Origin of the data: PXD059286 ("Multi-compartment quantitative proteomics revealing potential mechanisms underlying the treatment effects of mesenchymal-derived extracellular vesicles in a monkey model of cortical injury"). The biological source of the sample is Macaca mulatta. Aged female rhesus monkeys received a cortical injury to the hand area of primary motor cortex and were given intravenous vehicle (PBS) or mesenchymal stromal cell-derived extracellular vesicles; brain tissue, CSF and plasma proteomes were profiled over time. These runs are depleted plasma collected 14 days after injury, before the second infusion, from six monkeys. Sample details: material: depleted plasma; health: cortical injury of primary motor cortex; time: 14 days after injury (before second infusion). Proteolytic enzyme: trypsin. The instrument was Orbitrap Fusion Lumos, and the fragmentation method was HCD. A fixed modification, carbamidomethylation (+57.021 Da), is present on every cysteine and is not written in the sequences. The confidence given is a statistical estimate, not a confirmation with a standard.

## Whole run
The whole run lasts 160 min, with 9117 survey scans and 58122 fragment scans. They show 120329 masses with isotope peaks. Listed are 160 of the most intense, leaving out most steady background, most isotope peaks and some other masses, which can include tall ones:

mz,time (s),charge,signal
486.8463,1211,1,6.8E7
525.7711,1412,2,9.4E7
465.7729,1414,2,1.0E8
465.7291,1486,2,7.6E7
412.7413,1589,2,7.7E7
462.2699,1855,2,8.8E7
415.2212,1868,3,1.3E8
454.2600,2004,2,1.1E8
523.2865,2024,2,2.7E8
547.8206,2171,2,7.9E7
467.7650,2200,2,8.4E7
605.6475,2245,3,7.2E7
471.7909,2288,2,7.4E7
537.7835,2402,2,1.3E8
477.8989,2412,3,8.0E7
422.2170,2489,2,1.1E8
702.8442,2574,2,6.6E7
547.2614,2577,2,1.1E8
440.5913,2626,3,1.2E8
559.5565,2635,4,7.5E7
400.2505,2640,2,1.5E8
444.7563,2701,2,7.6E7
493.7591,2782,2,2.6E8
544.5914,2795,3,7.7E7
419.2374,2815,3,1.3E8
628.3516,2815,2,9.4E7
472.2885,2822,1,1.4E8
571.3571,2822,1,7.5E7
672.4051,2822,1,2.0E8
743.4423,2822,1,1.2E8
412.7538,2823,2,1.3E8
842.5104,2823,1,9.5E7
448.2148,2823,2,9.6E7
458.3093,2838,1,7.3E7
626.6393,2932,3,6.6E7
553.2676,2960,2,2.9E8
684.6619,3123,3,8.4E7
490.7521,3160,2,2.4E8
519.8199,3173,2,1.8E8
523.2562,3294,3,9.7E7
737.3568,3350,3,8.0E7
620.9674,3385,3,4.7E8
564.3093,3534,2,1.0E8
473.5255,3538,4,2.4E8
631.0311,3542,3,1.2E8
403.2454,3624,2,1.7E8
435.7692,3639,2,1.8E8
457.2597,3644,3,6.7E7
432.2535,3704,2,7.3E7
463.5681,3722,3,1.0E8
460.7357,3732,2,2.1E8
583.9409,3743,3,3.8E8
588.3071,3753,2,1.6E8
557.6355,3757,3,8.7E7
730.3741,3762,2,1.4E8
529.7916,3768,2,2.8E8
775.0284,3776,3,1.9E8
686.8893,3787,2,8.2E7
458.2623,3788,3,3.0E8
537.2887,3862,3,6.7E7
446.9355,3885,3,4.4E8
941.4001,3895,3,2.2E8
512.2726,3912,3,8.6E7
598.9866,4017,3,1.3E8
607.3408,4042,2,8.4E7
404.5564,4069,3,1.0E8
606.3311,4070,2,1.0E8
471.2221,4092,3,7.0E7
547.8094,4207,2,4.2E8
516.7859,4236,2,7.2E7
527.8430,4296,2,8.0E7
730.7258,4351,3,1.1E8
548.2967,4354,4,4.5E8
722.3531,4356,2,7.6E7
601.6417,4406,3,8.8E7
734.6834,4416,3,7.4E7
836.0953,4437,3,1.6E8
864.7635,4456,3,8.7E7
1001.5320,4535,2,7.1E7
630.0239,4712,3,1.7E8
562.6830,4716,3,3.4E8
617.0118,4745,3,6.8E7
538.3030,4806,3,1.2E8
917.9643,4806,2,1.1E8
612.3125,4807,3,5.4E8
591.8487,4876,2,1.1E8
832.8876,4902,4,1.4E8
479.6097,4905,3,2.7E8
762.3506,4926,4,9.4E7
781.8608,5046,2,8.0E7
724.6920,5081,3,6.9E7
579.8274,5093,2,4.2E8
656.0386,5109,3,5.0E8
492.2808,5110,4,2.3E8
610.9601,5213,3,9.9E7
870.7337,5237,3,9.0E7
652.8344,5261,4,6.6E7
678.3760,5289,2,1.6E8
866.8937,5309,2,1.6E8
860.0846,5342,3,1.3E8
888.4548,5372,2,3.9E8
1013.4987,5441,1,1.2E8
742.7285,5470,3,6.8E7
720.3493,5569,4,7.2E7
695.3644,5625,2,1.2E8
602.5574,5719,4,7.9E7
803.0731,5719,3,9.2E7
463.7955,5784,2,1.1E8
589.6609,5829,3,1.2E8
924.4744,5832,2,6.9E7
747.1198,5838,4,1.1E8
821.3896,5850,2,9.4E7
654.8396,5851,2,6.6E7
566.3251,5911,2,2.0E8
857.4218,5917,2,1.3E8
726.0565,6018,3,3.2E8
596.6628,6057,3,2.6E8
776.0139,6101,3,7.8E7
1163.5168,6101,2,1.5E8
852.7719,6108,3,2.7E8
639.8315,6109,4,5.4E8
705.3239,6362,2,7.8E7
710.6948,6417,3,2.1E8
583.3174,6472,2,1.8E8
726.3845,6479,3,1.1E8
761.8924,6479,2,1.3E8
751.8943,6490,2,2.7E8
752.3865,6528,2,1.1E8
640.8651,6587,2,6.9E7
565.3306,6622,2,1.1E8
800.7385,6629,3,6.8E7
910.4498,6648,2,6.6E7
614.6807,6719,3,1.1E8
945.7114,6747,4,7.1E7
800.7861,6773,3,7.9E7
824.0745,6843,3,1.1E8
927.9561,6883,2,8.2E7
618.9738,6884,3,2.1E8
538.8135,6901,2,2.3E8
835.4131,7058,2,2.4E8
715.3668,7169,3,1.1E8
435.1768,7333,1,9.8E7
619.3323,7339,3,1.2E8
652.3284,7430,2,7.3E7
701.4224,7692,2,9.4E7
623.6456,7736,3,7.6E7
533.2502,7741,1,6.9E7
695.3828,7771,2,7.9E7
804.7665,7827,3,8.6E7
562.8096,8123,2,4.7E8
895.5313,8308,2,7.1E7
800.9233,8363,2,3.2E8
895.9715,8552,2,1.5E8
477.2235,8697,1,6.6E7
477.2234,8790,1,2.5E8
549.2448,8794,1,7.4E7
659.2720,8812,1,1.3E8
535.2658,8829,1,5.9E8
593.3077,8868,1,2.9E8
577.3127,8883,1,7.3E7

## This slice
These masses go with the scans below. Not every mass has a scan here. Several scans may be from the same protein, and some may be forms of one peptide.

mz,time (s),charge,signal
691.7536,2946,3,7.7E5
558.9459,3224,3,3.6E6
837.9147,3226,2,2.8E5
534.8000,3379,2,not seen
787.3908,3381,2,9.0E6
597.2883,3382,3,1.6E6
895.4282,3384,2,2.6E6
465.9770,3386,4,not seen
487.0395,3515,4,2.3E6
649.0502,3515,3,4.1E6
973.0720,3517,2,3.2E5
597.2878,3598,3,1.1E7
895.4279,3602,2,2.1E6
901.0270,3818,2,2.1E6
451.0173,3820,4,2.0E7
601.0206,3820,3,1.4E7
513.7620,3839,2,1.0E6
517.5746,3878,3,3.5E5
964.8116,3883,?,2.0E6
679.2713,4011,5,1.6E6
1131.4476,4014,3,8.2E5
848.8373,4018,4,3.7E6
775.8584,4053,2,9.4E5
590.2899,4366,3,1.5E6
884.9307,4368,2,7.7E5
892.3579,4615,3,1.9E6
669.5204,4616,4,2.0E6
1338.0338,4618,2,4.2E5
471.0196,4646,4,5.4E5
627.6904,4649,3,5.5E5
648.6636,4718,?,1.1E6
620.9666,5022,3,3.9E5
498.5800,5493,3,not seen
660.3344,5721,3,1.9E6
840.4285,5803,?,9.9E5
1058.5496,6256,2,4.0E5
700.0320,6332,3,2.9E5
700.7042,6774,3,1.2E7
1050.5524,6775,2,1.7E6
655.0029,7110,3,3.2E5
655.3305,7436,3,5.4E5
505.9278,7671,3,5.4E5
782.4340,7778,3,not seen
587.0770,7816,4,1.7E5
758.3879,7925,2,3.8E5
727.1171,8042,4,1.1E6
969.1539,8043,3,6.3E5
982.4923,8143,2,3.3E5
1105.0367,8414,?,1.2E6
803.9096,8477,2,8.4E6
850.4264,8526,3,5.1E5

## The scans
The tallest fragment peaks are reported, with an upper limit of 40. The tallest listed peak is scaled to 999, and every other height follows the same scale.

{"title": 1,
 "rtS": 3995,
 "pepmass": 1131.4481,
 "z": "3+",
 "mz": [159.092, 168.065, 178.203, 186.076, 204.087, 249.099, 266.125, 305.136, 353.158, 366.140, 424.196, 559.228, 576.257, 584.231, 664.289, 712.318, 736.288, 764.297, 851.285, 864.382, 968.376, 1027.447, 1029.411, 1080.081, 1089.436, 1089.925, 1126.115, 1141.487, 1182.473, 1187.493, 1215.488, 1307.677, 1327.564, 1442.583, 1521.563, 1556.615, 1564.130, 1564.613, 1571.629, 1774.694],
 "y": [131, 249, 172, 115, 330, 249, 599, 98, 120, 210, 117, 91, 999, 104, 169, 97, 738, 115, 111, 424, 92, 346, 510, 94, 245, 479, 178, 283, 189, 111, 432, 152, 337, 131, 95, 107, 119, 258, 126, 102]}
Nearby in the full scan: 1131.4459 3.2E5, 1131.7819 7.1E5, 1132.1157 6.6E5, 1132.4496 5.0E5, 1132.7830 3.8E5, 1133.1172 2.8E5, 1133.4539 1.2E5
Possible sequences:
* HQSACKDSDWPFCSDEDWNYKCPSGCR (99%)
Protein: Fibrinogen alpha chain (FGA, F6UZ60)
Fragment ions: y5+ at 576.26; y6+ at 736.29; y7+ at 864.38; y8+ at 1027.45; y9+ at 1141.49; y10+ at 1327.56; y10++ at 664.29; y11+ at 1442.58; y12+ at 1571.63; y17++ at 1089.44; y18++ at 1182.47; y25++ at 1564.13; b2+ at 266.13; b3+ at 353.16; b4+ at 424.20; b5+ at 584.23; b6+ at 712.32; b9+ at 1029.41; b10+ at 1215.49; y5-NH3+ at 559.23; b2-NH3+ at 249.10; b4-NH3++ at 204.09; a10+ at 1187.49; imm W at 159.09

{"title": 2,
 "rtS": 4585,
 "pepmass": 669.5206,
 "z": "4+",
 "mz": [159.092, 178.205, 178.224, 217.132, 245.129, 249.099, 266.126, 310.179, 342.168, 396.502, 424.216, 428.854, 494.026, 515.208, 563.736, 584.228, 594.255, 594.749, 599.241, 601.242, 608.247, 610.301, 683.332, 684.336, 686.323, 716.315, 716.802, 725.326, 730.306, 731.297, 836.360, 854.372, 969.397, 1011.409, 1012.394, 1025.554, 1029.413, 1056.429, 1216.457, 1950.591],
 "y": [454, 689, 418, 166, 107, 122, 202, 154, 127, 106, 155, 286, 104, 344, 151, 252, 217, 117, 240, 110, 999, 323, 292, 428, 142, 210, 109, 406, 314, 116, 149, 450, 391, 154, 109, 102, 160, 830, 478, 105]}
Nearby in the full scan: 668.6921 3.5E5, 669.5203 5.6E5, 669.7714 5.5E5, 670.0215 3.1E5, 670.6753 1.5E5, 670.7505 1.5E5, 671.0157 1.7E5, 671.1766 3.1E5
Compared with scan 1, the neutral mass is about 717.27 Da lighter. Shared peaks include scan 1's b2+, b5+ and b9+. Moved by the same mass: that scan's y8+ to 310.18 (y2+ here), y9+ to 424.22 (y3+ here), y10+ to 610.30 (y4+ here), y11+ to 725.33 (y5+ here), y12+ to 854.37 (y6+ here).
Possible sequences:
* HQSACKDSDWPFCSDEDWNYK (99%)
Protein: Fibrinogen alpha chain (FGA, F6UZ60)
Fragment ions: y2+ at 310.18; y3+ at 424.22; y4+ at 610.30; y5+ at 725.33; y6+ at 854.37; y7+ at 969.40; y8+ at 1056.43; y9+ at 1216.46; b2+ at 266.13; b5+ at 584.23; b9+ at 1029.41; b9++ at 515.21; b10++ at 608.25; b12++ at 730.31; y6-H2O+ at 836.36; b2-NH3+ at 249.10; b9-H2O+ at 1011.41; b9-NH3+ at 1012.39; b10-H2O++ at 599.24; internal PF-CO at 217.13; internal PF at 245.13; imm W at 159.09

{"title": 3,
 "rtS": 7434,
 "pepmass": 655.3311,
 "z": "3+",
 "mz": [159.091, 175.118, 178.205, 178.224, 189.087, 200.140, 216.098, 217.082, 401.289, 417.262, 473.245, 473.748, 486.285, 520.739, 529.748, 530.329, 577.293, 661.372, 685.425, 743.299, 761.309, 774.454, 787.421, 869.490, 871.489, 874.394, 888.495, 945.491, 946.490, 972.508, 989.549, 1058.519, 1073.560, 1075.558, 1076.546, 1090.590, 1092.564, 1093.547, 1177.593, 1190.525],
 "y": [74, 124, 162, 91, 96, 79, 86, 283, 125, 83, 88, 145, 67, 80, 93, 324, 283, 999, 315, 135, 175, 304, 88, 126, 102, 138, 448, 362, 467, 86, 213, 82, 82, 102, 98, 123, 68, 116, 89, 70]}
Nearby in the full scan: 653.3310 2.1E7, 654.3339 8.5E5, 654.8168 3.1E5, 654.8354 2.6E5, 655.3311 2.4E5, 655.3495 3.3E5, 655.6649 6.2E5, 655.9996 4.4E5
Possible sequences:
* NN(deam)KDSNSLTTNIMEILR (40%)
* N(deam)NKDSNSLTTNIMEILR (40%)
* NNKDSN(deam)SLTTNIMEILR (15%)
Too few site-determining ions to place the modification firmly.
Protein: Fibrinogen alpha chain (FGA, F6UZ60)
Fragment ions, assuming the first: y1+ at 175.12; y3+ at 401.29; y4+ at 530.33; y5+ at 661.37; y6+ at 774.45; y7+ at 888.50; y8+ at 989.55; y9+ at 1090.59; b7+ at 761.31; b8+ at 874.39; b11+ at 1190.53; y8-NH3+ at 972.51; y9-NH3+ at 1073.56; b7-H2O+ at 743.30; b10-H2O++ at 529.75; internal TN at 216.10

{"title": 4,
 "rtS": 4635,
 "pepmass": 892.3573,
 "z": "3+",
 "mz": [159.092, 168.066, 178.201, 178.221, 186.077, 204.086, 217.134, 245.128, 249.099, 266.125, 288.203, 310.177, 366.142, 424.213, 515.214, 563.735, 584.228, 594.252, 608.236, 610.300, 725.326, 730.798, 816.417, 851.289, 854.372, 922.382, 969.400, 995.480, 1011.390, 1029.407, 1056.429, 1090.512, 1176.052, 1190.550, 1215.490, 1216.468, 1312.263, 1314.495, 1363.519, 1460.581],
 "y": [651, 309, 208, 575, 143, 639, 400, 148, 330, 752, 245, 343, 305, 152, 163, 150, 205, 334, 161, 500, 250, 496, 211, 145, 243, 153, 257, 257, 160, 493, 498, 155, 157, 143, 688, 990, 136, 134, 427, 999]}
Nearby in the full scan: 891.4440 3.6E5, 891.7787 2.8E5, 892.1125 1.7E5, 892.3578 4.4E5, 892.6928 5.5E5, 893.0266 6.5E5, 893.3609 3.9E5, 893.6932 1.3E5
Same neutral mass as scan 2, at another charge. The peaks in common include scan 2's y2+, y3+, y4+, y5+, y6+, y7+, y8+ and y9+.
Possible sequences:
* HQSACKDSDWPFCSDEDWNYK (99%)
Protein: Fibrinogen alpha chain (FGA, F6UZ60)
Fragment ions: y2+ at 310.18; y3+ at 424.21; y4+ at 610.30; y5+ at 725.33; y6+ at 854.37; y7+ at 969.40; y8+ at 1056.43; y9+ at 1216.47; y10+ at 1363.52; y11+ at 1460.58; y11++ at 730.80; b2+ at 266.13; b5+ at 584.23; b9+ at 1029.41; b9++ at 515.21; b10+ at 1215.49; b10++ at 608.24; b2-NH3+ at 249.10; b4-NH3++ at 204.09; b9-H2O+ at 1011.39; internal PF-CO at 217.13; internal PF at 245.13; imm W at 159.09

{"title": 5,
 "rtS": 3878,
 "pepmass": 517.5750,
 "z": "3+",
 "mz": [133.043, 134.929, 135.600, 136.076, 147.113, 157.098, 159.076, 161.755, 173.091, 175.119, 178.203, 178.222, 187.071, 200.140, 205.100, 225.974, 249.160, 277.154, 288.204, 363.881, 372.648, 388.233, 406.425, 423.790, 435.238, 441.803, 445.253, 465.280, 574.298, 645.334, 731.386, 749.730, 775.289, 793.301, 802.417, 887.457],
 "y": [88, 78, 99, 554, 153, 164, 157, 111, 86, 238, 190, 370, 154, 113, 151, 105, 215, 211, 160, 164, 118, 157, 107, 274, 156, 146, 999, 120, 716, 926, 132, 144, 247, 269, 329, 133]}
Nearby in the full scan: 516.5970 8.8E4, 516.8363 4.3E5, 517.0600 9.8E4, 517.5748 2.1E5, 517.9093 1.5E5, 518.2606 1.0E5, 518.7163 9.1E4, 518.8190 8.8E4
Possible sequences:
* ADTGEGDFLAEGGGVR (90%)
Protein: Fibrinogen alpha chain (FGA, F6UZ60)
Fragment ions: y1+ at 175.12; y4+ at 388.23; y5+ at 445.25; y6+ at 574.30; y7+ at 645.33; b2+ at 187.07; b8+ at 793.30; b8-H2O+ at 775.29; a2+ at 159.08; internal GV at 157.10

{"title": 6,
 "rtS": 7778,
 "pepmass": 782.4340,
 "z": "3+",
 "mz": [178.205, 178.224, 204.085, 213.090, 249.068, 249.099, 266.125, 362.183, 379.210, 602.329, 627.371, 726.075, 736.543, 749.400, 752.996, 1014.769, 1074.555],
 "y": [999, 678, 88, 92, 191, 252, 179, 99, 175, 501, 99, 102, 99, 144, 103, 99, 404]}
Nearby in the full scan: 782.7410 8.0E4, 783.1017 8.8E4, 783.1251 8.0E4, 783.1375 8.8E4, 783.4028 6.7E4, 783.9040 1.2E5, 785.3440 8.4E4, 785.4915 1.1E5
Possible sequences:
* QHLPLIKMNPVPDLFPPNFK (90%)
Protein: Fibrinogen alpha chain (FGA, F6UZ60)
Fragment ions: y5+ at 602.33; y6+ at 749.40; y9+ at 1074.56; b2+ at 266.13; b3+ at 379.21; b2-NH3+ at 249.10; b3-NH3+ at 362.18; b11-H2O++ at 627.37

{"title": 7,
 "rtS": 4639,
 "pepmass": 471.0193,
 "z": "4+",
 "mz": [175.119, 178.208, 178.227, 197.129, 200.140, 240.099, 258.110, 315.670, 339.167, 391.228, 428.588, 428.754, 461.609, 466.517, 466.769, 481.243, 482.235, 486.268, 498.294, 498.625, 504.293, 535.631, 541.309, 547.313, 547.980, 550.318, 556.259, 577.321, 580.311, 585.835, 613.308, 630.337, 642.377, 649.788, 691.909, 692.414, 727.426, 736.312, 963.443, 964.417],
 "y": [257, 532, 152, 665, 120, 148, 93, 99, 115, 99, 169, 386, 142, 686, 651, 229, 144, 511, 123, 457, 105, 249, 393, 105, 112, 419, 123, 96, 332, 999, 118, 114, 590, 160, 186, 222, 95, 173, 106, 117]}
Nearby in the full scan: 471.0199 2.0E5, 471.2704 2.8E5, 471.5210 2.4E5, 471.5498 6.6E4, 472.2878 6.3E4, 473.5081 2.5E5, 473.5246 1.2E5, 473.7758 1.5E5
Possible sequences:
* QLEQVIAKDLLPSRDR (99%)
Protein: Fibrinogen alpha chain (FGA, F6UZ60)
Fragment ions: y1+ at 175.12; y5+ at 630.34; y5++ at 315.67; y7++ at 428.75; y8++ at 486.27; y9++ at 550.32; y10++ at 585.84; y11++ at 642.38; y11+++ at 428.59; y12++ at 691.91; y12+++ at 461.61; y13+++ at 504.29; y14+++ at 547.31; y5-NH3+ at 613.31; y9-H2O++ at 541.31; y10-NH3++ at 577.32; b4-H2O+ at 481.24; b5-H2O+ at 580.31; precursor-H2O++++ at 466.52; precursor-NH3++++ at 466.77; internal AK at 200.14; internal EQ-H2O at 240.10; internal EQ at 258.11; y12++ isotope at 692.41

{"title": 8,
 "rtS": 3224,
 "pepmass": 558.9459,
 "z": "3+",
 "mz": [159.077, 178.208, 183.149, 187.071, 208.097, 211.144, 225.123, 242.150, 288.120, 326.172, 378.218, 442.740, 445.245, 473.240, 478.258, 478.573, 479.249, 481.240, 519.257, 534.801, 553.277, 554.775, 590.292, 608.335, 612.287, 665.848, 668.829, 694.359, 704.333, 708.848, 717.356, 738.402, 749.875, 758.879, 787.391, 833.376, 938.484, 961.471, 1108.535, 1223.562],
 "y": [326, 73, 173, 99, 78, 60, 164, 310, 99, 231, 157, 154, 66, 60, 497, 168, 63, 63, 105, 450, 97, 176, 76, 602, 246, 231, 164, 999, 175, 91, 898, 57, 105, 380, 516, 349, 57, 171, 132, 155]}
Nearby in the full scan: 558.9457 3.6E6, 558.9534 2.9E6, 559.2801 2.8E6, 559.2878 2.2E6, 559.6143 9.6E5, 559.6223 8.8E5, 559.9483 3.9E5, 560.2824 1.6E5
Possible sequences:
* TGEGDFLAEGGGVRGPR (99%)
Protein: Fibrinogen alpha chain (FGA, F6UZ60)
Fragment ions: y8++ at 378.22; y9++ at 442.74; y10++ at 478.26; y11++ at 534.80; y12++ at 608.34; y13++ at 665.85; y14++ at 694.36; y15++ at 758.88; y16++ at 787.39; b2+ at 159.08; b3+ at 288.12; y8-NH3+ at 738.40; y10-NH3+ at 938.48; y15-H2O++ at 749.88; internal GE at 187.07

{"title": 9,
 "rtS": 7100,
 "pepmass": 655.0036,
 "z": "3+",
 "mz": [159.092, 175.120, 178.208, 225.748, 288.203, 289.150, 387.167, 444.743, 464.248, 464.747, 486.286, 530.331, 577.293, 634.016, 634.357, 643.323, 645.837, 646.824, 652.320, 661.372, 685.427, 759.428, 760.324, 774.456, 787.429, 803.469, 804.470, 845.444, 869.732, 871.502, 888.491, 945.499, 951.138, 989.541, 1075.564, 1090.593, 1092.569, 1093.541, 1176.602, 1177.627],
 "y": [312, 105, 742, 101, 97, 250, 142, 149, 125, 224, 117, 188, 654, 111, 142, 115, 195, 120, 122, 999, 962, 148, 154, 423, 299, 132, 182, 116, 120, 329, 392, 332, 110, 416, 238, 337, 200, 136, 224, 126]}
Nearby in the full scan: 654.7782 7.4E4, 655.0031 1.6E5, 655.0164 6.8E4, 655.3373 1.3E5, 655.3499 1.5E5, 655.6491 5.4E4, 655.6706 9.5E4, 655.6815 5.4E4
Possible sequences:
* NNKDSNSLTTNIMEILR (99%)
Protein: Fibrinogen alpha chain (FGA, F6UZ60)
Fragment ions: y1+ at 175.12; y2+ at 288.20; y4+ at 530.33; y5+ at 661.37; y6+ at 774.46; y7+ at 888.49; y8+ at 989.54; y9+ at 1090.59; b7+ at 760.32
Probably mixed in: RFICPLTGM(ox)WPINTLK/3 at m/z 655.02, with b4+ at 577.29; y6+ at 685.43; b6+ at 787.43; y7+ at 871.50; b8+ at 945.50; y9+ at 1075.56

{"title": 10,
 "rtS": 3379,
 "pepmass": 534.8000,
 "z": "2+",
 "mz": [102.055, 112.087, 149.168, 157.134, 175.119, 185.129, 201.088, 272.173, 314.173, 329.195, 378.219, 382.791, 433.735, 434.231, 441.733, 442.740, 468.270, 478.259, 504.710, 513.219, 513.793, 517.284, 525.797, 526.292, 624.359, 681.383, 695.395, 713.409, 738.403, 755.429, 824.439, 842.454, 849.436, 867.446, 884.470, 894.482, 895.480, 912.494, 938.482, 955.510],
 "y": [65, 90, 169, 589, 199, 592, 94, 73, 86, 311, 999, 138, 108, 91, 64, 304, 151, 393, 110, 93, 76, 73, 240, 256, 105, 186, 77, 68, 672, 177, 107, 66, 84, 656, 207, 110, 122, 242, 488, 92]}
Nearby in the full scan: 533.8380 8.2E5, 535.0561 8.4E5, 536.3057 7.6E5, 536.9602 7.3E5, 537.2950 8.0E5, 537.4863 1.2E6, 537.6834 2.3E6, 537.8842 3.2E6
Relative to scan 8, the neutral mass is about 606.23 Da lighter. The peaks in common include scan 8's y8++, y9++ and y10++.
Possible sequences:
* LAEGGGVRGPR (99%)
Protein: Fibrinogen alpha chain (FGA, F6UZ60)
Fragment ions: y1+ at 175.12; y2+ at 272.17; y3+ at 329.20; y8+ at 755.43; y8++ at 378.22; y9+ at 884.47; y9++ at 442.74; y10+ at 955.51; y10++ at 478.26; b2+ at 185.13; b3+ at 314.17; b10+ at 894.48; y4-NH3+ at 468.27; y6-NH3+ at 624.36; y7-NH3+ at 681.38; y8-NH3+ at 738.40; y9-NH3+ at 867.45; y9-H2O++ at 433.74; y9-NH3++ at 434.23; y10-NH3+ at 938.48; a2+ at 157.13; precursor-H2O++ at 525.80; precursor-NH3++ at 526.29; internal AE at 201.09; imm E at 102.06; imm R-NH3 at 112.09; b10+ isotope at 895.48

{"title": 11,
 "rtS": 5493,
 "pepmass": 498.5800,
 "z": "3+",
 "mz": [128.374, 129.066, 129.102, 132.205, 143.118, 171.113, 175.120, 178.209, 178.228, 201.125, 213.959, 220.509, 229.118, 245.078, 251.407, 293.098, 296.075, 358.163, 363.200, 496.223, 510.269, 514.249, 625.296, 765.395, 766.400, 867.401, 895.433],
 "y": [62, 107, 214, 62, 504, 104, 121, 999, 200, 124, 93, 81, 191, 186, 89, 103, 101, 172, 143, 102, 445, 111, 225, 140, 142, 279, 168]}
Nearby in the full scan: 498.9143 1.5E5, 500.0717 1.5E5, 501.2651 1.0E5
Possible sequences:
* GLIDEVNQDFTSR (99%)
Protein: Fibrinogen alpha chain (FGA, F6UZ60)
Fragment ions: y1+ at 175.12; y3+ at 363.20; y4+ at 510.27; y5+ at 625.30; y7+ at 867.40; b2+ at 171.11; a2+ at 143.12; internal IDE at 358.16

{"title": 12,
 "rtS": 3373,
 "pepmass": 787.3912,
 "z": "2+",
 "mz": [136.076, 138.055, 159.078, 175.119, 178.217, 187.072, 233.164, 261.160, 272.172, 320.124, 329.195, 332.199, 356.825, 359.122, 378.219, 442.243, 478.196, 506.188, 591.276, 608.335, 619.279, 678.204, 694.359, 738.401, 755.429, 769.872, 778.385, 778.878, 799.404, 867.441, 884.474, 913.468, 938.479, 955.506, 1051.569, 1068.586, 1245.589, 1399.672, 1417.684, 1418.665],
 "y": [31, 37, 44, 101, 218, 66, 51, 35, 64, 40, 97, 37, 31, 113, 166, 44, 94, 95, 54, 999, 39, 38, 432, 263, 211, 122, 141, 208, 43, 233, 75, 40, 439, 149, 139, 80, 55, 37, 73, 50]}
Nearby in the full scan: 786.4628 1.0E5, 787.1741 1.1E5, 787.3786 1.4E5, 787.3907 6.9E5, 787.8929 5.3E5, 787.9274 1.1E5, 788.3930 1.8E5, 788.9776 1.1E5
Relative to scan 8, the neutral mass is about 101.05 Da lighter. Shared peaks include scan 8's y8++, y12++ and y14++. Moved by the same mass: scan 8's b3+ to 187.07 (b2+ here).
Possible sequences:
* GEGDFLAEGGGVRGPR (99%)
Protein: Fibrinogen alpha chain (FGA, F6UZ60)
Fragment ions: y1+ at 175.12; y2+ at 272.17; y3+ at 329.20; y8+ at 755.43; y8++ at 378.22; y9+ at 884.47; y10+ at 955.51; y11+ at 1068.59; y12++ at 608.34; y14++ at 694.36; b2+ at 187.07; b4+ at 359.12; b5+ at 506.19; b6+ at 619.28; b13+ at 1245.59; b15+ at 1399.67; y8-NH3+ at 738.40; y9-NH3+ at 867.44; y10-NH3+ at 938.48; y11-NH3+ at 1051.57; a2+ at 159.08; a5+ at 478.20; a6+ at 591.28; precursor-H2O++ at 778.39; precursor-NH3++ at 778.88; internal FL-CO at 233.16; internal FL at 261.16; internal GDF at 320.12; internal FLA at 332.20

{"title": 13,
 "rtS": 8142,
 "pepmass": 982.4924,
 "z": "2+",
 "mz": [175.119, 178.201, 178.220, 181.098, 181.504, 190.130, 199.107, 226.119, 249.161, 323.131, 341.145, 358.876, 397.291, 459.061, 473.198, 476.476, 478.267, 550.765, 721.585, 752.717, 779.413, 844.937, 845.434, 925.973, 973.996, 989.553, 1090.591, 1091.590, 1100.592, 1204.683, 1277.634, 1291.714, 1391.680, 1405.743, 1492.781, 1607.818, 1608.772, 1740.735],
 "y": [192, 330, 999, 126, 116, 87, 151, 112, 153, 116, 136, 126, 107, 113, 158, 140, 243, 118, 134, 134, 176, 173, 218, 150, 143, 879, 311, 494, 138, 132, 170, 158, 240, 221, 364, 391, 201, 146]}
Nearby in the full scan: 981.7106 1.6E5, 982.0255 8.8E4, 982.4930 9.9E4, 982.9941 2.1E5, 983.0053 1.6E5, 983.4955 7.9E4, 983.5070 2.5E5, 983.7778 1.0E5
Possible sequences:
* NNKDSNSLTTN(deam)IMEILR (45%)
* something else (55%)
Protein: Fibrinogen alpha chain (FGA, F6UZ60), if the peptide is right
Fragment ions: y1+ at 175.12; y9+ at 1091.59; y10+ at 1204.68; y11+ at 1291.71; y12+ at 1405.74; y13+ at 1492.78; y14+ at 1607.82; precursor-NH3++ at 974.00

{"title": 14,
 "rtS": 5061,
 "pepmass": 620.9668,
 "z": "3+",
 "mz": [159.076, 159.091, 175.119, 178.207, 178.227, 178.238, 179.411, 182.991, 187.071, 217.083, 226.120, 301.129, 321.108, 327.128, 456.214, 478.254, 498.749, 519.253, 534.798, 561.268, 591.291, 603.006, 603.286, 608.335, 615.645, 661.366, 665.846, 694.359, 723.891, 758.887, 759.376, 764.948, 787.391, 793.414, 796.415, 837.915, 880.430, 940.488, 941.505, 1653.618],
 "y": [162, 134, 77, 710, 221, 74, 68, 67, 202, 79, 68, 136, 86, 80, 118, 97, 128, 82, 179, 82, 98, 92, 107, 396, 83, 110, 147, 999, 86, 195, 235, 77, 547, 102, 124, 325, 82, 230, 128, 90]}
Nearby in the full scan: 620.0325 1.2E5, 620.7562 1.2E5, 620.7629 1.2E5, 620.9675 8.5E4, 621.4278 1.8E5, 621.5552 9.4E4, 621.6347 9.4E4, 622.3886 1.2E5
Relative to scan 8, the neutral mass is about 186.06 Da heavier. Shared peaks include that scan's y10++, y11++, y12++, y13++, y14++, y15++ and y16++.
Possible sequences:
* ADTGEGDFLAEGGGVRGPR (99%)
Protein: Fibrinogen alpha chain (FGA, F6UZ60)
Fragment ions: y1+ at 175.12; y10++ at 478.25; y11++ at 534.80; y12++ at 608.34; y13++ at 665.85; y14++ at 694.36; y15++ at 758.89; y16++ at 787.39; y17++ at 837.92; b2+ at 187.07; b4-H2O+ at 327.13; a2+ at 159.08; internal DT at 217.08

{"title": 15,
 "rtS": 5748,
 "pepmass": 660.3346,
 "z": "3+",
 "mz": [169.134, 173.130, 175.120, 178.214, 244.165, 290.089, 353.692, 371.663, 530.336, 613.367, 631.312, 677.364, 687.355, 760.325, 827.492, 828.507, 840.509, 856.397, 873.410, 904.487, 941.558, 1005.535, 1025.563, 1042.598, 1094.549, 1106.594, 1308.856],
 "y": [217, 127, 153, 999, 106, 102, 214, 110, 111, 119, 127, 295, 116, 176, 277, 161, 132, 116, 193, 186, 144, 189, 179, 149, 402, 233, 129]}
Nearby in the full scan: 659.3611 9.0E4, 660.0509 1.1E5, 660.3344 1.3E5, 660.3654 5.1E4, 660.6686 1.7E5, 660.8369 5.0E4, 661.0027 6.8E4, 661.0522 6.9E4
Compared with scan 9, this peptide measures about 15.99 Da heavier. Shared peaks include that scan's b7+, y1+ and y4+. Moved by the same mass: that scan's y5+ to 677.36, y7+ to 904.49, y8+ to 1005.54, y9+ to 1106.59.
Possible sequences:
* NNKDSNSLTTNIM(ox)EILR (90%)
Protein: Fibrinogen alpha chain (FGA, F6UZ60)
Fragment ions: y1+ at 175.12; y4+ at 530.34; y5+ at 677.36; y7+ at 904.49; y8+ at 1005.54; y9+ at 1106.59; b7+ at 760.33; b8+ at 873.41; y5-CH4SO+ at 613.37; y9-CH4SO+ at 1042.60; b7-H2O++ at 371.66

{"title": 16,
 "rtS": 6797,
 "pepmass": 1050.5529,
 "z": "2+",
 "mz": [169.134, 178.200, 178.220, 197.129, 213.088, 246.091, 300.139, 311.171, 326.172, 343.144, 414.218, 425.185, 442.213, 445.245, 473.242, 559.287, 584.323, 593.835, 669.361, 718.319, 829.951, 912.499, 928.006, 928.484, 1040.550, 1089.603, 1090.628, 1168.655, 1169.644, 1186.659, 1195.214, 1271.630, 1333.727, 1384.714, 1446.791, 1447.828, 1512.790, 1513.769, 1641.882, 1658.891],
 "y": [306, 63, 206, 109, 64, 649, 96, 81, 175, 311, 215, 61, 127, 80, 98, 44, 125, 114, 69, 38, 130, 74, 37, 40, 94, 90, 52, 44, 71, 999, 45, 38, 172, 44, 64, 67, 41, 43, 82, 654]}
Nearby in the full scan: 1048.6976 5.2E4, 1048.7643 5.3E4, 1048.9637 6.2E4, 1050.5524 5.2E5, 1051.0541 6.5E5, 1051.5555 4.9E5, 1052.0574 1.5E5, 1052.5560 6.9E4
Possible sequences:
* MNPVPDLFPPNFKSQLQK (90%)
Protein: Fibrinogen alpha chain (FGA, F6UZ60)
Fragment ions: y9+ at 1089.60; y10+ at 1186.66; y10++ at 593.84; y11+ at 1333.73; y14+ at 1658.89; y14++ at 829.95; y16++ at 928.01; b2+ at 246.09; b3+ at 343.14; b4+ at 442.21; y10-H2O+ at 1168.66; y10-NH3+ at 1169.64; y14-NH3+ at 1641.88; b4-NH3+ at 425.19; a4+ at 414.22; internal PV-CO at 169.13; internal PV at 197.13; internal PD at 213.09; internal NPV at 311.17; internal PDL at 326.17; internal PDLF at 473.24; internal PPNFK at 584.32; internal PVPDLF at 669.36

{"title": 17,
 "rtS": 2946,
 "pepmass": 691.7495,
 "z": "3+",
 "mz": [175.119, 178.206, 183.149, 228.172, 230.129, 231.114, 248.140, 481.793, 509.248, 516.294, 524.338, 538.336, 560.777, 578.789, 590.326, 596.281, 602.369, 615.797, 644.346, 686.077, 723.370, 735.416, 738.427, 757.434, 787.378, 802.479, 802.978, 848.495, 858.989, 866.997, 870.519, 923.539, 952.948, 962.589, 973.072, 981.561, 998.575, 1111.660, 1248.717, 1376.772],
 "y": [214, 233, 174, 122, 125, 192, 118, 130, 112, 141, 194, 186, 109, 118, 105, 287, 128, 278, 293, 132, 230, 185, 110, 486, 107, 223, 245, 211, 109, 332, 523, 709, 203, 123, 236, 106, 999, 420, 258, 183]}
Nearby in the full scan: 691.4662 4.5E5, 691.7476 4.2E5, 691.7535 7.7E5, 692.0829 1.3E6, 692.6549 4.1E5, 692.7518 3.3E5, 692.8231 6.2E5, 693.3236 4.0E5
Possible sequences:
* KVIEKVQHIQLLQQNVR (99%)
Protein: Fibrinogen alpha chain (FGA, F6UZ60)
Fragment ions: y1+ at 175.12; y4+ at 516.29; y5+ at 644.35; y6+ at 757.43; y7+ at 870.52; y8+ at 998.58; y9+ at 1111.66; y10+ at 1248.72; y11+ at 1376.77; y12++ at 738.43; y13++ at 802.48; y14++ at 867.00; y15++ at 923.54; y16++ at 973.07; b2+ at 228.17; b8+ at 962.59; b8++ at 481.79; b9++ at 538.34; b10++ at 602.37; precursor-NH3+++ at 686.08; y13++ isotope at 802.98

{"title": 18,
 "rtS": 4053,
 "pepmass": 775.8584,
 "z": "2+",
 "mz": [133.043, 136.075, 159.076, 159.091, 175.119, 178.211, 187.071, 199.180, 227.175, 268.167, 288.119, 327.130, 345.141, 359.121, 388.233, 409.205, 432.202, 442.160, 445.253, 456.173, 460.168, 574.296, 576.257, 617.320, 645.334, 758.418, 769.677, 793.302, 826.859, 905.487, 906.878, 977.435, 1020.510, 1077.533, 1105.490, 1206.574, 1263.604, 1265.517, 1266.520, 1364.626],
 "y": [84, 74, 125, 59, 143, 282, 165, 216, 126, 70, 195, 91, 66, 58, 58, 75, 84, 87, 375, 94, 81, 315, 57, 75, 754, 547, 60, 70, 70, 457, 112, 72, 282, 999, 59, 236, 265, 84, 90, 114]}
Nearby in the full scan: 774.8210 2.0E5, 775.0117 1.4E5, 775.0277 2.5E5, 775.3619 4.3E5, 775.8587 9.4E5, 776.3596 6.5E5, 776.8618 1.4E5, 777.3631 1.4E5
Same neutral mass as scan 5, at another charge, but 3 min later. Shared peaks include that scan's b2+, b8+, y1+, y4+, y5+, y6+ and y7+.
Possible sequences:
* ADTGEGDFLAEGGGVR (99%)
Protein: Fibrinogen alpha chain (FGA, F6UZ60)
Fragment ions: y1+ at 175.12; y4+ at 388.23; y5+ at 445.25; y6+ at 574.30; y7+ at 645.33; y8+ at 758.42; y9+ at 905.49; y10+ at 1020.51; y11+ at 1077.53; y12+ at 1206.57; y13+ at 1263.60; b2+ at 187.07; b3+ at 288.12; b4+ at 345.14; b8+ at 793.30; b10+ at 977.44; b4-H2O+ at 327.13; b5-H2O+ at 456.17; a2+ at 159.08; internal GEGD at 359.12

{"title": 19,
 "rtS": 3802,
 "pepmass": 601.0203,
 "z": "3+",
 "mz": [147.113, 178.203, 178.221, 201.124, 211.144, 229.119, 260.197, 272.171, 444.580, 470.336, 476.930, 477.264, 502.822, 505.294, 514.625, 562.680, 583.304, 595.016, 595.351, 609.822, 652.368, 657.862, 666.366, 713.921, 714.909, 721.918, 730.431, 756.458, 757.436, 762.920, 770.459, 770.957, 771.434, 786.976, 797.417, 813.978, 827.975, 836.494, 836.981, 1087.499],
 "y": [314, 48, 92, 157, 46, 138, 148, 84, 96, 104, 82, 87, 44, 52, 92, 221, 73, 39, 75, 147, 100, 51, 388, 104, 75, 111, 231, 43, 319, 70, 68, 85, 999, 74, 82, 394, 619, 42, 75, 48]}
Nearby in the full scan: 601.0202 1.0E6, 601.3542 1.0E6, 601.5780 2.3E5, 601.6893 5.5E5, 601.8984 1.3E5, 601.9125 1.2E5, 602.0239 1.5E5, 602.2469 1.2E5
Possible sequences:
* DLLPSRDRQHLPLIK (98%)
Protein: Fibrinogen alpha chain (FGA, F6UZ60)
Fragment ions: y1+ at 147.11; y2+ at 260.20; y4+ at 470.34; y8++ at 502.82; y12++ at 730.43; y13++ at 786.98; y14+++ at 562.68; b2+ at 229.12; b7+ at 797.42; b8++ at 477.26; b10++ at 609.82; b11++ at 666.37; b13++ at 771.43; b14++ at 827.98; y12-NH3++ at 721.92; b13-NH3++ at 762.92; a2+ at 201.12; precursor-H2O+++ at 595.02; precursor-NH3+++ at 595.35; internal LP at 211.14

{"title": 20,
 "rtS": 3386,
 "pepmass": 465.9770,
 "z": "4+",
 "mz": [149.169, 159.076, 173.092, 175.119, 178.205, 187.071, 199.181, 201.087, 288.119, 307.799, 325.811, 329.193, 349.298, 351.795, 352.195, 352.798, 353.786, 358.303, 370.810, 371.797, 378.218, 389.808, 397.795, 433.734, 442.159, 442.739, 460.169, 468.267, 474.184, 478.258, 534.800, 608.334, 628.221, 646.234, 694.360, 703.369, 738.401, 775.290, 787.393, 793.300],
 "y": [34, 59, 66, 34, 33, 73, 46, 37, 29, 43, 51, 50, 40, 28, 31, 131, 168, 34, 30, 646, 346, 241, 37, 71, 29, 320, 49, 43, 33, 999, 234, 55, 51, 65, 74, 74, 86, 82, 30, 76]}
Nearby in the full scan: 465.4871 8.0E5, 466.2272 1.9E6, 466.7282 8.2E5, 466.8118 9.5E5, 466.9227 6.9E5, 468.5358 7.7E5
Same neutral mass as scan 14, at another charge, but 28 min earlier. Shared peaks include that scan's b2+, y1+, y10++, y11++, y12++, y14++ and y16++.
Possible sequences:
* ADTGEGDFLAEGGGVRGPR (99%)
Protein: Fibrinogen alpha chain (FGA, F6UZ60)
Fragment ions: y1+ at 175.12; y3+ at 329.19; y8++ at 378.22; y9++ at 442.74; y10++ at 478.26; y11++ at 534.80; y12++ at 608.33; y14++ at 694.36; y16++ at 787.39; b2+ at 187.07; b3+ at 288.12; b5+ at 474.18; b7+ at 646.23; b8+ at 793.30; y4-NH3+ at 468.27; y8-NH3+ at 738.40; y9-H2O++ at 433.73; b7-H2O+ at 628.22; b8-H2O+ at 775.29; a2+ at 159.08; internal AE-CO at 173.09; internal AE at 201.09

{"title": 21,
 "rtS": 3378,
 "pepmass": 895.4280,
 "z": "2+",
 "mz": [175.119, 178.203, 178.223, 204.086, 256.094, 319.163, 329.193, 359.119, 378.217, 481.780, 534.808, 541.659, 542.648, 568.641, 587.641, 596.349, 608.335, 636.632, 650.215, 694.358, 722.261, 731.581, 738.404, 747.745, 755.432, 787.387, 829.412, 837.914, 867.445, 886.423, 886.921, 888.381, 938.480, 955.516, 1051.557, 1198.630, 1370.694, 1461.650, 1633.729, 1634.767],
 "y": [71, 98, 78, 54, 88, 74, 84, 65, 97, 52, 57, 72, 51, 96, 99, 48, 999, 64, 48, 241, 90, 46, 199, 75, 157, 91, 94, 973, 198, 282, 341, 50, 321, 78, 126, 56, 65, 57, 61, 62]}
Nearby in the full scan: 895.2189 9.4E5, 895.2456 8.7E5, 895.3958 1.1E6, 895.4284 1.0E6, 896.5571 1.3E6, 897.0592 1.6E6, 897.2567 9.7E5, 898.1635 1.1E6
Relative to scan 14, the neutral mass is about 71.04 Da lighter. Shared peaks include scan 14's y1+, y11++, y12++, y14++, y16++ and y17++.
Possible sequences:
* DTGEGDFLAEGGGVRGPR (99%)
Protein: Fibrinogen alpha chain (FGA, F6UZ60)
Fragment ions: y1+ at 175.12; y3+ at 329.19; y8+ at 755.43; y10+ at 955.52; y11++ at 534.81; y12++ at 608.34; y14++ at 694.36; y16++ at 787.39; y17++ at 837.91; b7+ at 722.26; b15+ at 1461.65; y8-NH3+ at 738.40; y9-NH3+ at 867.45; y10-NH3+ at 938.48; y11-NH3+ at 1051.56; y12-NH3+ at 1198.63; y14-NH3+ at 1370.69; y17-NH3++ at 829.41; b3-H2O+ at 256.09; b9-H2O+ at 888.38; precursor-H2O++ at 886.42; precursor-NH3++ at 886.92; internal GEGD at 359.12

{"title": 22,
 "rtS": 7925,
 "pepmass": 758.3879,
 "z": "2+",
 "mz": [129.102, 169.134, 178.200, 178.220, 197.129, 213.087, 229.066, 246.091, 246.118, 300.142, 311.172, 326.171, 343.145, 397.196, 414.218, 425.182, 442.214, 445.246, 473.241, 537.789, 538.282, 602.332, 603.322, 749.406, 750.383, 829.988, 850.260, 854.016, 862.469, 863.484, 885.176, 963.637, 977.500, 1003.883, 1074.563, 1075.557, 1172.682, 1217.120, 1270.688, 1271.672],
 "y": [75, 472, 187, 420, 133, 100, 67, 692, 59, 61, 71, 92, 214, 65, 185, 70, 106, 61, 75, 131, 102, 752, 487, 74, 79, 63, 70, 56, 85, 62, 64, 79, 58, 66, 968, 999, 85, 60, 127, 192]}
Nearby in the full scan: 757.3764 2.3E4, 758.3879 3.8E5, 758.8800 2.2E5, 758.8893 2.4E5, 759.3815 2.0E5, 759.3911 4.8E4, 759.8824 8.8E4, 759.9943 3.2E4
Relative to scan 16, the neutral mass is about 584.33 Da lighter. The peaks in common include that scan's b2+, b3+ and b4+. Moved by the same mass, divided by the ion's charge: scan 16's y10+ to 602.33 (y5+ here), y11+ to 749.41 (y6+ here), y14+ to 1074.56 (y9+ here), y14++ to 537.79 (y9++ here).
Possible sequences:
* MNPVPDLFPPNFK (99%)
Protein: Fibrinogen alpha chain (FGA, F6UZ60)
Fragment ions: y5+ at 602.33; y6+ at 749.41; y8+ at 977.50; y9+ at 1074.56; y9++ at 537.79; y11+ at 1270.69; b2+ at 246.09; b3+ at 343.15; b4+ at 442.21; y1-H2O+ at 129.10; b2-NH3+ at 229.07; b4-NH3+ at 425.18; a4+ at 414.22; internal PV-CO at 169.13; internal PV at 197.13; internal PD at 213.09; internal NPV at 311.17; internal PDL at 326.17; internal PDLF at 473.24; y9+ isotope at 1075.56

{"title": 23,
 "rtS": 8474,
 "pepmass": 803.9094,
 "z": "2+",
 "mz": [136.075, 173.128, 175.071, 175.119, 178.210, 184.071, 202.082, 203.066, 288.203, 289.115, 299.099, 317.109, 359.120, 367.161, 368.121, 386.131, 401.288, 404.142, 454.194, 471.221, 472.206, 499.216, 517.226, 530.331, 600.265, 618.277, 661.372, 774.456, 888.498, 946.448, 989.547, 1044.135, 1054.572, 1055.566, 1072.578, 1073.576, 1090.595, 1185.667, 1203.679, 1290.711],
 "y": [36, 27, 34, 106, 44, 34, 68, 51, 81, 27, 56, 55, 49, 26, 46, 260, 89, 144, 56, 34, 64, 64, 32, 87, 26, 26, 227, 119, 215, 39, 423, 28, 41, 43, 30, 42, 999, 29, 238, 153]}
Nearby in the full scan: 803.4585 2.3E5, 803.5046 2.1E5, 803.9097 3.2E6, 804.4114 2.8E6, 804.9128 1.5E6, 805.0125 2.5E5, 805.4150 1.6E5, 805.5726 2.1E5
Compared with scan 9, the neutral mass is about 356.18 Da lighter. The peaks in common include that scan's y1+, y2+, y4+, y5+, y6+, y7+, y8+ and y9+. Moved by the same mass: scan 9's b7+ to 404.14 (b4+ here).
Possible sequences:
* DSNSLTTNIMEILR (99%)
Protein: Fibrinogen alpha chain (FGA, F6UZ60)
Fragment ions: y1+ at 175.12; y2+ at 288.20; y3+ at 401.29; y4+ at 530.33; y5+ at 661.37; y6+ at 774.46; y7+ at 888.50; y8+ at 989.55; y9+ at 1090.60; y10+ at 1203.68; y11+ at 1290.71; b2+ at 203.07; b3+ at 317.11; b4+ at 404.14; b5+ at 517.23; b6+ at 618.28; b9+ at 946.45; y9-H2O+ at 1072.58; y9-NH3+ at 1073.58; y10-H2O+ at 1185.67; b3-H2O+ at 299.10; b4-H2O+ at 386.13; b5-H2O+ at 499.22; b6-H2O+ at 600.27; a2+ at 175.07; a3+ at 289.12; internal SN-H2O at 184.07; internal SN at 202.08

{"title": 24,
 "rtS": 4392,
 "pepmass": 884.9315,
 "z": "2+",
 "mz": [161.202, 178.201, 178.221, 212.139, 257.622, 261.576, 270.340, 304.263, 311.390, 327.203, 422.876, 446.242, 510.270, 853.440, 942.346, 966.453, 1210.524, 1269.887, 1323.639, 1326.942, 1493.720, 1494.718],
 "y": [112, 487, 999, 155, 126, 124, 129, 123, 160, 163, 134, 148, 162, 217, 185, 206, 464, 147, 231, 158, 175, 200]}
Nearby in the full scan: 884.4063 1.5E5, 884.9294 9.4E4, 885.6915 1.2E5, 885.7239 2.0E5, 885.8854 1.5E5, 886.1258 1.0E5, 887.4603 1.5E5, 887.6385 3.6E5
Possible sequences:
* M(ox)KGLIDEVNQDFTSR (90%)
Protein: Fibrinogen alpha chain (FGA, F6UZ60)
Fragment ions: y4+ at 510.27; y8+ at 966.45; y10+ at 1210.52; y11+ at 1323.64; y13+ at 1493.72; b4+ at 446.24; b2-CH4SO+ at 212.14; y13+ isotope at 1494.72

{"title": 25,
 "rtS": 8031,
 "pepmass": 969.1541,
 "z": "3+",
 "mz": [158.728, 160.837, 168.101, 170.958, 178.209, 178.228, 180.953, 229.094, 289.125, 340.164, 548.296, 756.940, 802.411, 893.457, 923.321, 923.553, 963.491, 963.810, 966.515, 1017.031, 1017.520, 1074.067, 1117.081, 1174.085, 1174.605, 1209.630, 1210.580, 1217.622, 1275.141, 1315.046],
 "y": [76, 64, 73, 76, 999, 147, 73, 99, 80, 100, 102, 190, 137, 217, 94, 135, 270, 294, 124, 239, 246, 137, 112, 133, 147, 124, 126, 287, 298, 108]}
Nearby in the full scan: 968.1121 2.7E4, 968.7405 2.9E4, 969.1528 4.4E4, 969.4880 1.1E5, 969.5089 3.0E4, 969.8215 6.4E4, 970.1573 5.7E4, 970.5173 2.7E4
Possible sequences:
* NNKDSNSLTTNIMEILRGDIVSSNNR (90%)
Protein: Fibrinogen alpha chain (FGA, F6UZ60)
Fragment ions: y14++ at 802.41; y17++ at 966.52; y18++ at 1017.03; y20++ at 1117.08; y21++ at 1174.09; y22++ at 1217.62; y23++ at 1275.14; b2+ at 229.09; b3-NH3+ at 340.16; precursor-NH3+++ at 963.49

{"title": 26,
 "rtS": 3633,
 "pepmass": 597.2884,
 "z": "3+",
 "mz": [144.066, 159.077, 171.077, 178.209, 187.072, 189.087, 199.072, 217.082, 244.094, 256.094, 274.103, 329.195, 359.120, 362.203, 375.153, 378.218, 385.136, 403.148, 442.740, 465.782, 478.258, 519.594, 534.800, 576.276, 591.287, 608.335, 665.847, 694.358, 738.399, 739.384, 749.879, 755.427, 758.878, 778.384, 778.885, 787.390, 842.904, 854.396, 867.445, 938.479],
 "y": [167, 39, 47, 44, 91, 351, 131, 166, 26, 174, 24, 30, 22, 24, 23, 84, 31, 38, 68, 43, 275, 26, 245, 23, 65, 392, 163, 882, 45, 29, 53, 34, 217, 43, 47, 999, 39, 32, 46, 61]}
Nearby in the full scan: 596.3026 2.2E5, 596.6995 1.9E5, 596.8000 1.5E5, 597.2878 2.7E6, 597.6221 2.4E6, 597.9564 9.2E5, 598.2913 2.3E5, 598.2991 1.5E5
The same neutral mass as scan 21, in a different charge state, but 4 min later. Shared peaks include scan 21's y3+, y8+, y11++, y12++, y14++ and y16++.
Possible sequences:
* DTGEGDFLAEGGGVRGPR (99%)
Protein: Fibrinogen alpha chain (FGA, F6UZ60)
Fragment ions: y3+ at 329.20; y8+ at 755.43; y8++ at 378.22; y9++ at 442.74; y10++ at 478.26; y11++ at 534.80; y12++ at 608.34; y13++ at 665.85; y14++ at 694.36; y15++ at 758.88; y16++ at 787.39; b2+ at 217.08; b3+ at 274.10; b4+ at 403.15; y8-NH3+ at 738.40; y9-NH3+ at 867.45; y10-NH3+ at 938.48; y15-H2O++ at 749.88; y16-H2O++ at 778.38; y16-NH3++ at 778.89; b2-H2O+ at 199.07; b3-H2O+ at 256.09; b4-H2O+ at 385.14; a2+ at 189.09; a4+ at 375.15; precursor-H2O+++ at 591.29; internal TG at 159.08; internal GE at 187.07; internal GEG at 244.09; internal GEGD at 359.12

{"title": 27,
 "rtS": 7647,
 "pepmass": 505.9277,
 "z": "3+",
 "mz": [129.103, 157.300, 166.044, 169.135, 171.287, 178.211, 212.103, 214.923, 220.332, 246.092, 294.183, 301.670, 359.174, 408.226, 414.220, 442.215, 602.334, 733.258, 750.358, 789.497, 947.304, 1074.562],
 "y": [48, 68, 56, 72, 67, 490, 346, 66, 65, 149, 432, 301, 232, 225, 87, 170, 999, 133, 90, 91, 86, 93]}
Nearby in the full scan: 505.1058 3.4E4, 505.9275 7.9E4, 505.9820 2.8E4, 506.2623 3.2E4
Same neutral mass as scan 22, in a different charge state, but 5 min earlier. Shared peaks include that scan's b2+, b4+, y5+ and y9+.
Possible sequences:
* MNPVPDLFPPNFK (90%)
Protein: Fibrinogen alpha chain (FGA, F6UZ60)
Fragment ions: y2+ at 294.18; y3+ at 408.23; y5+ at 602.33; y5++ at 301.67; y9+ at 1074.56; b2+ at 246.09; b4+ at 442.22; y1-H2O+ at 129.10; b7-NH3+ at 750.36; a4+ at 414.22; internal NP at 212.10; internal PNF at 359.17

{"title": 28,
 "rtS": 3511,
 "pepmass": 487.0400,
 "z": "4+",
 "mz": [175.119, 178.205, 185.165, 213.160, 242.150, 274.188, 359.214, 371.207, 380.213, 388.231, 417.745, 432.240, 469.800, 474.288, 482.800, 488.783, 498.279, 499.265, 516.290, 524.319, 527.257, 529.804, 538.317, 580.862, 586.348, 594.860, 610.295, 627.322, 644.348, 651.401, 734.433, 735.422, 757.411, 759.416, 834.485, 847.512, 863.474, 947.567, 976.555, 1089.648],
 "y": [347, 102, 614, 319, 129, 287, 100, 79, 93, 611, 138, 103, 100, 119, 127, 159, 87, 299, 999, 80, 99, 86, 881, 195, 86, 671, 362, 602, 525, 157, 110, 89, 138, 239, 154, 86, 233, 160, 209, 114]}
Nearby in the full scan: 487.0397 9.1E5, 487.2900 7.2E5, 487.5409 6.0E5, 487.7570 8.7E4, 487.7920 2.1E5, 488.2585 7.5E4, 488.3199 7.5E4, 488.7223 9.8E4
Against scan 17, this peptide measures about 128.10 Da lighter. Recurring here: scan 17's y1+, y4+ and y5+. Moved by the same mass, divided by the ion's charge: that scan's b8+ to 834.49 (b7+ here), b8++ to 417.75 (b7++ here), b9++ to 474.29 (b8++ here), b10++ to 538.32 (b9++ here).
Possible sequences:
* VIEKVQHIQLLQQNVR (99%)
Protein: Fibrinogen alpha chain (FGA, F6UZ60)
Fragment ions: y1+ at 175.12; y2+ at 274.19; y3+ at 388.23; y4+ at 516.29; y5+ at 644.35; b2+ at 213.16; b7+ at 834.49; b7++ at 417.75; b8+ at 947.57; b8++ at 474.29; b9++ at 538.32; b9+++ at 359.21; b10++ at 594.86; b11++ at 651.40; y3-NH3+ at 371.21; y4-H2O+ at 498.28; y4-NH3+ at 499.27; y5-NH3+ at 627.32; b9-NH3++ at 529.80; b10-NH3++ at 586.35; a2+ at 185.17; internal IQ at 242.15

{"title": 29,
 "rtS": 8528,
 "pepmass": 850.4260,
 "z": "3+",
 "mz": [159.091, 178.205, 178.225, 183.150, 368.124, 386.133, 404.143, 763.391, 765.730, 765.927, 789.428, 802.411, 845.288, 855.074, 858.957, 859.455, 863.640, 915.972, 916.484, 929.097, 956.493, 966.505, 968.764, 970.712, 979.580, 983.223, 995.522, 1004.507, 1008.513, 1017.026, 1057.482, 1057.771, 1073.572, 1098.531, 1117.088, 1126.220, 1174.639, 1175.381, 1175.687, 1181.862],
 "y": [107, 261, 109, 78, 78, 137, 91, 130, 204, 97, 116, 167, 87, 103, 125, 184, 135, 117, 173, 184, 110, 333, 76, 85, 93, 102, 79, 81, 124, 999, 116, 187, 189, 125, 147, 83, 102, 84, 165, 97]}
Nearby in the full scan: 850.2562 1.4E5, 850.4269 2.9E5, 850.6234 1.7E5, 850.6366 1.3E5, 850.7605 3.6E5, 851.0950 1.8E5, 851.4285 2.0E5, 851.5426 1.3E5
Against scan 25, the neutral mass is about 356.18 Da lighter. Shared peaks include scan 25's y14++, y17++, y18++ and y20++.
Possible sequences:
* DSNSLTTNIMEILRGDIVSSNNR (90%)
Protein: Fibrinogen alpha chain (FGA, F6UZ60)
Fragment ions: y7+ at 789.43; y14++ at 802.41; y15++ at 858.96; y16++ at 915.97; y17++ at 966.51; y18++ at 1017.03; y19++ at 1073.57; y20++ at 1117.09; b4+ at 404.14; y18-NH3++ at 1008.51; b4-H2O+ at 386.13; y15++ isotope at 859.46

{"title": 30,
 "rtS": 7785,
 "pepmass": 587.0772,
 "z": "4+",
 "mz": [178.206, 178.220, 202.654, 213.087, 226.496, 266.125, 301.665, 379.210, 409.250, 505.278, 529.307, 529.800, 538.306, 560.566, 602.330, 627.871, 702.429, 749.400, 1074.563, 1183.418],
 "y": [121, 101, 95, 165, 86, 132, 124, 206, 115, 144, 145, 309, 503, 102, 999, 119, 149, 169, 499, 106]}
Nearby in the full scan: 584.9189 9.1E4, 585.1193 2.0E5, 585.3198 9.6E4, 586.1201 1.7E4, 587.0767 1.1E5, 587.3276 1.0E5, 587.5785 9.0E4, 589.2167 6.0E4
The same neutral mass as scan 6, at another charge and at about the same time. The peaks in common include that scan's b2+, b3+, y5+, y6+ and y9+.
Possible sequences:
* QHLPLIKMNPVPDLFPPNFK (90%)
Protein: Fibrinogen alpha chain (FGA, F6UZ60)
Fragment ions: y4+ at 505.28; y5+ at 602.33; y5++ at 301.67; y6+ at 749.40; y9+ at 1074.56; b2+ at 266.13; b3+ at 379.21; b6+ at 702.43; b9++ at 538.31; b9-H2O++ at 529.31; b9-NH3++ at 529.80; internal PD at 213.09

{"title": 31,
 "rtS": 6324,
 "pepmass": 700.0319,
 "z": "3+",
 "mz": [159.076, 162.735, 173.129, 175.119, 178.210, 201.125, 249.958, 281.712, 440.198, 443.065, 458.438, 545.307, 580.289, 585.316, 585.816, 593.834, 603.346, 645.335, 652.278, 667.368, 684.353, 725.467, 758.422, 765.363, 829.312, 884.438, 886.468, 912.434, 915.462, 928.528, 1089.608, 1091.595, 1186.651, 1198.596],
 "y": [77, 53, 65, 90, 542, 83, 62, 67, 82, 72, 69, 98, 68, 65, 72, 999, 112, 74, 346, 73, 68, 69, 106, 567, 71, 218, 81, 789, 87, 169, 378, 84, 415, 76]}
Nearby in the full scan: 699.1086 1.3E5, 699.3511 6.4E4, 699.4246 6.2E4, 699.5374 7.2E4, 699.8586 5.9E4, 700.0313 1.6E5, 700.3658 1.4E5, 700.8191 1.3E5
Possible sequences:
* M(ox)NPVPD(-h2o)LFPPNFKSQLQK (35%)
* something else (65%)
Protein: Fibrinogen alpha chain (FGA, F6UZ60), if the peptide is right
Fragment ions: y5+ at 603.35; y9+ at 1089.61; y9++ at 545.31; y10+ at 1186.65; y10++ at 593.83; y11++ at 667.37; b6+ at 652.28; b7+ at 765.36; b8+ at 912.43; y10-NH3++ at 585.32; b4-H2O+ at 440.20; a8+ at 884.44; y10-NH3++ isotope at 585.82

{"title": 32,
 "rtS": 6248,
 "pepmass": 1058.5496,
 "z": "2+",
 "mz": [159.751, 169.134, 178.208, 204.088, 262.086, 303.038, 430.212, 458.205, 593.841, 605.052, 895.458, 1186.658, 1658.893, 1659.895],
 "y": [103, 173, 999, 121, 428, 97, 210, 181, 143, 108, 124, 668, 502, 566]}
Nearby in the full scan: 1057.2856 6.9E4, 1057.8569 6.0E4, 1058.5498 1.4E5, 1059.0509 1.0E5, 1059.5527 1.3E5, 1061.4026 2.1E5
Against scan 16, this peptide measures about 15.99 Da heavier. Recurring here: that scan's y10+, y10++ and y14+. Moved by the same mass: scan 16's b2+ to 262.09, b4+ to 458.21.
Possible sequences:
* M(ox)NPVPDLFPPNFKSQLQK (60%)
* something else (40%)
Protein: Fibrinogen alpha chain (FGA, F6UZ60), if the peptide is right
Fragment ions: y10+ at 1186.66; y10++ at 593.84; y14+ at 1658.89; b2+ at 262.09; b4+ at 458.21; a4+ at 430.21; y14+ isotope at 1659.90

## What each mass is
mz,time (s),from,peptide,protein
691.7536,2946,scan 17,KVIEKVQHIQLLQQNVR,FGA
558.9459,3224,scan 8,TGEGDFLAEGGGVRGPR,FGA
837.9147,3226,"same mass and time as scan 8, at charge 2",TGEGDFLAEGGGVRGPR,FGA
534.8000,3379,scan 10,LAEGGGVRGPR,FGA
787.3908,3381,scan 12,GEGDFLAEGGGVRGPR,FGA
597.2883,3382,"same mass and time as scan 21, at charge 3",DTGEGDFLAEGGGVRGPR,FGA
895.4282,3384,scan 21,DTGEGDFLAEGGGVRGPR,FGA
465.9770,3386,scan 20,ADTGEGDFLAEGGGVRGPR,FGA
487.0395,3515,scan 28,VIEKVQHIQLLQQNVR,FGA
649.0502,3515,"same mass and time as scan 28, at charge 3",VIEKVQHIQLLQQNVR,FGA
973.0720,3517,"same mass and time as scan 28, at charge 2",VIEKVQHIQLLQQNVR,FGA
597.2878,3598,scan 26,DTGEGDFLAEGGGVRGPR,FGA
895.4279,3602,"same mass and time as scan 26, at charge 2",DTGEGDFLAEGGGVRGPR,FGA
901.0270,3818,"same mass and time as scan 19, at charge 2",DLLPSRDRQHLPLIK,FGA
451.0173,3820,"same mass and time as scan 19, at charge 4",DLLPSRDRQHLPLIK,FGA
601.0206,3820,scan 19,DLLPSRDRQHLPLIK,FGA
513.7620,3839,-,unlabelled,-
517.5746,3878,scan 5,ADTGEGDFLAEGGGVR,FGA
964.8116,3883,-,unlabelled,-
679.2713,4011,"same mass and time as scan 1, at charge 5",HQSACKDSDWPFCSDEDWNYKCPSGCR,FGA
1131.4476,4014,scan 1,HQSACKDSDWPFCSDEDWNYKCPSGCR,FGA
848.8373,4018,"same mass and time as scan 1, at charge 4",HQSACKDSDWPFCSDEDWNYKCPSGCR,FGA
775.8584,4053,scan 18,ADTGEGDFLAEGGGVR,FGA
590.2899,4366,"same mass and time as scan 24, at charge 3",M(ox)KGLIDEVNQDFTSR,FGA
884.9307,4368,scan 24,M(ox)KGLIDEVNQDFTSR,FGA
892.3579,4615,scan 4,HQSACKDSDWPFCSDEDWNYK,FGA
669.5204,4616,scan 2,HQSACKDSDWPFCSDEDWNYK,FGA
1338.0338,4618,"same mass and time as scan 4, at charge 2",HQSACKDSDWPFCSDEDWNYK,FGA
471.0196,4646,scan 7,QLEQVIAKDLLPSRDR,FGA
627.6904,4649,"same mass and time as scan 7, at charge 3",QLEQVIAKDLLPSRDR,FGA
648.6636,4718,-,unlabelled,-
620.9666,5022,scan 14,ADTGEGDFLAEGGGVRGPR,FGA
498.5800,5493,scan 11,GLIDEVNQDFTSR,FGA
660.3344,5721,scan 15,NNKDSNSLTTNIM(ox)EILR,FGA
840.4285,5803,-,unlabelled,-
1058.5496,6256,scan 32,M(ox)NPVPDLFPPNFKSQLQK (uncertain),"FGA, if the peptide is right"
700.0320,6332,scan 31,M(ox)NPVPD(-h2o)LFPPNFKSQLQK (only a guess),"FGA, if the peptide is right"
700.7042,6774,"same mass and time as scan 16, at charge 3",MNPVPDLFPPNFKSQLQK,FGA
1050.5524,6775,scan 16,MNPVPDLFPPNFKSQLQK,FGA
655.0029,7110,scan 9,NNKDSNSLTTNIMEILR,FGA
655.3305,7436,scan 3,NN(deam)KDSNSLTTNIMEILR (site uncertain),FGA
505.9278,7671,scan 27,MNPVPDLFPPNFK,FGA
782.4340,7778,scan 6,QHLPLIKMNPVPDLFPPNFK,FGA
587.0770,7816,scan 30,QHLPLIKMNPVPDLFPPNFK,FGA
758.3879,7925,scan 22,MNPVPDLFPPNFK,FGA
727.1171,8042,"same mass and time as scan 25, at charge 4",NNKDSNSLTTNIMEILRGDIVSSNNR,FGA
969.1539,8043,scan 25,NNKDSNSLTTNIMEILRGDIVSSNNR,FGA
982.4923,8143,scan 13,NNKDSNSLTTN(deam)IMEILR (only a guess),"FGA, if the peptide is right"
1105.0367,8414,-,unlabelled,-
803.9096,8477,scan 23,DSNSLTTNIMEILR,FGA
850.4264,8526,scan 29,DSNSLTTNIMEILRGDIVSSNNR,FGA

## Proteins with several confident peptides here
- Scans 1, 2, 3, 4, 5, 6, 7, 8, 9, 10, 11, 12, 14, 15, 16, 17, 18, 19, 20, 21, 22, 23, 24, 25, 26, 27, 28, 29 and 30: 21 peptides of Fibrinogen alpha chain (FGA, F6UZ60). These scans cover residues 47-65, 70-111, 125-150, 171-187 and 230-270 of its 928 residues. Scans 13, 31 and 32 may belong here too.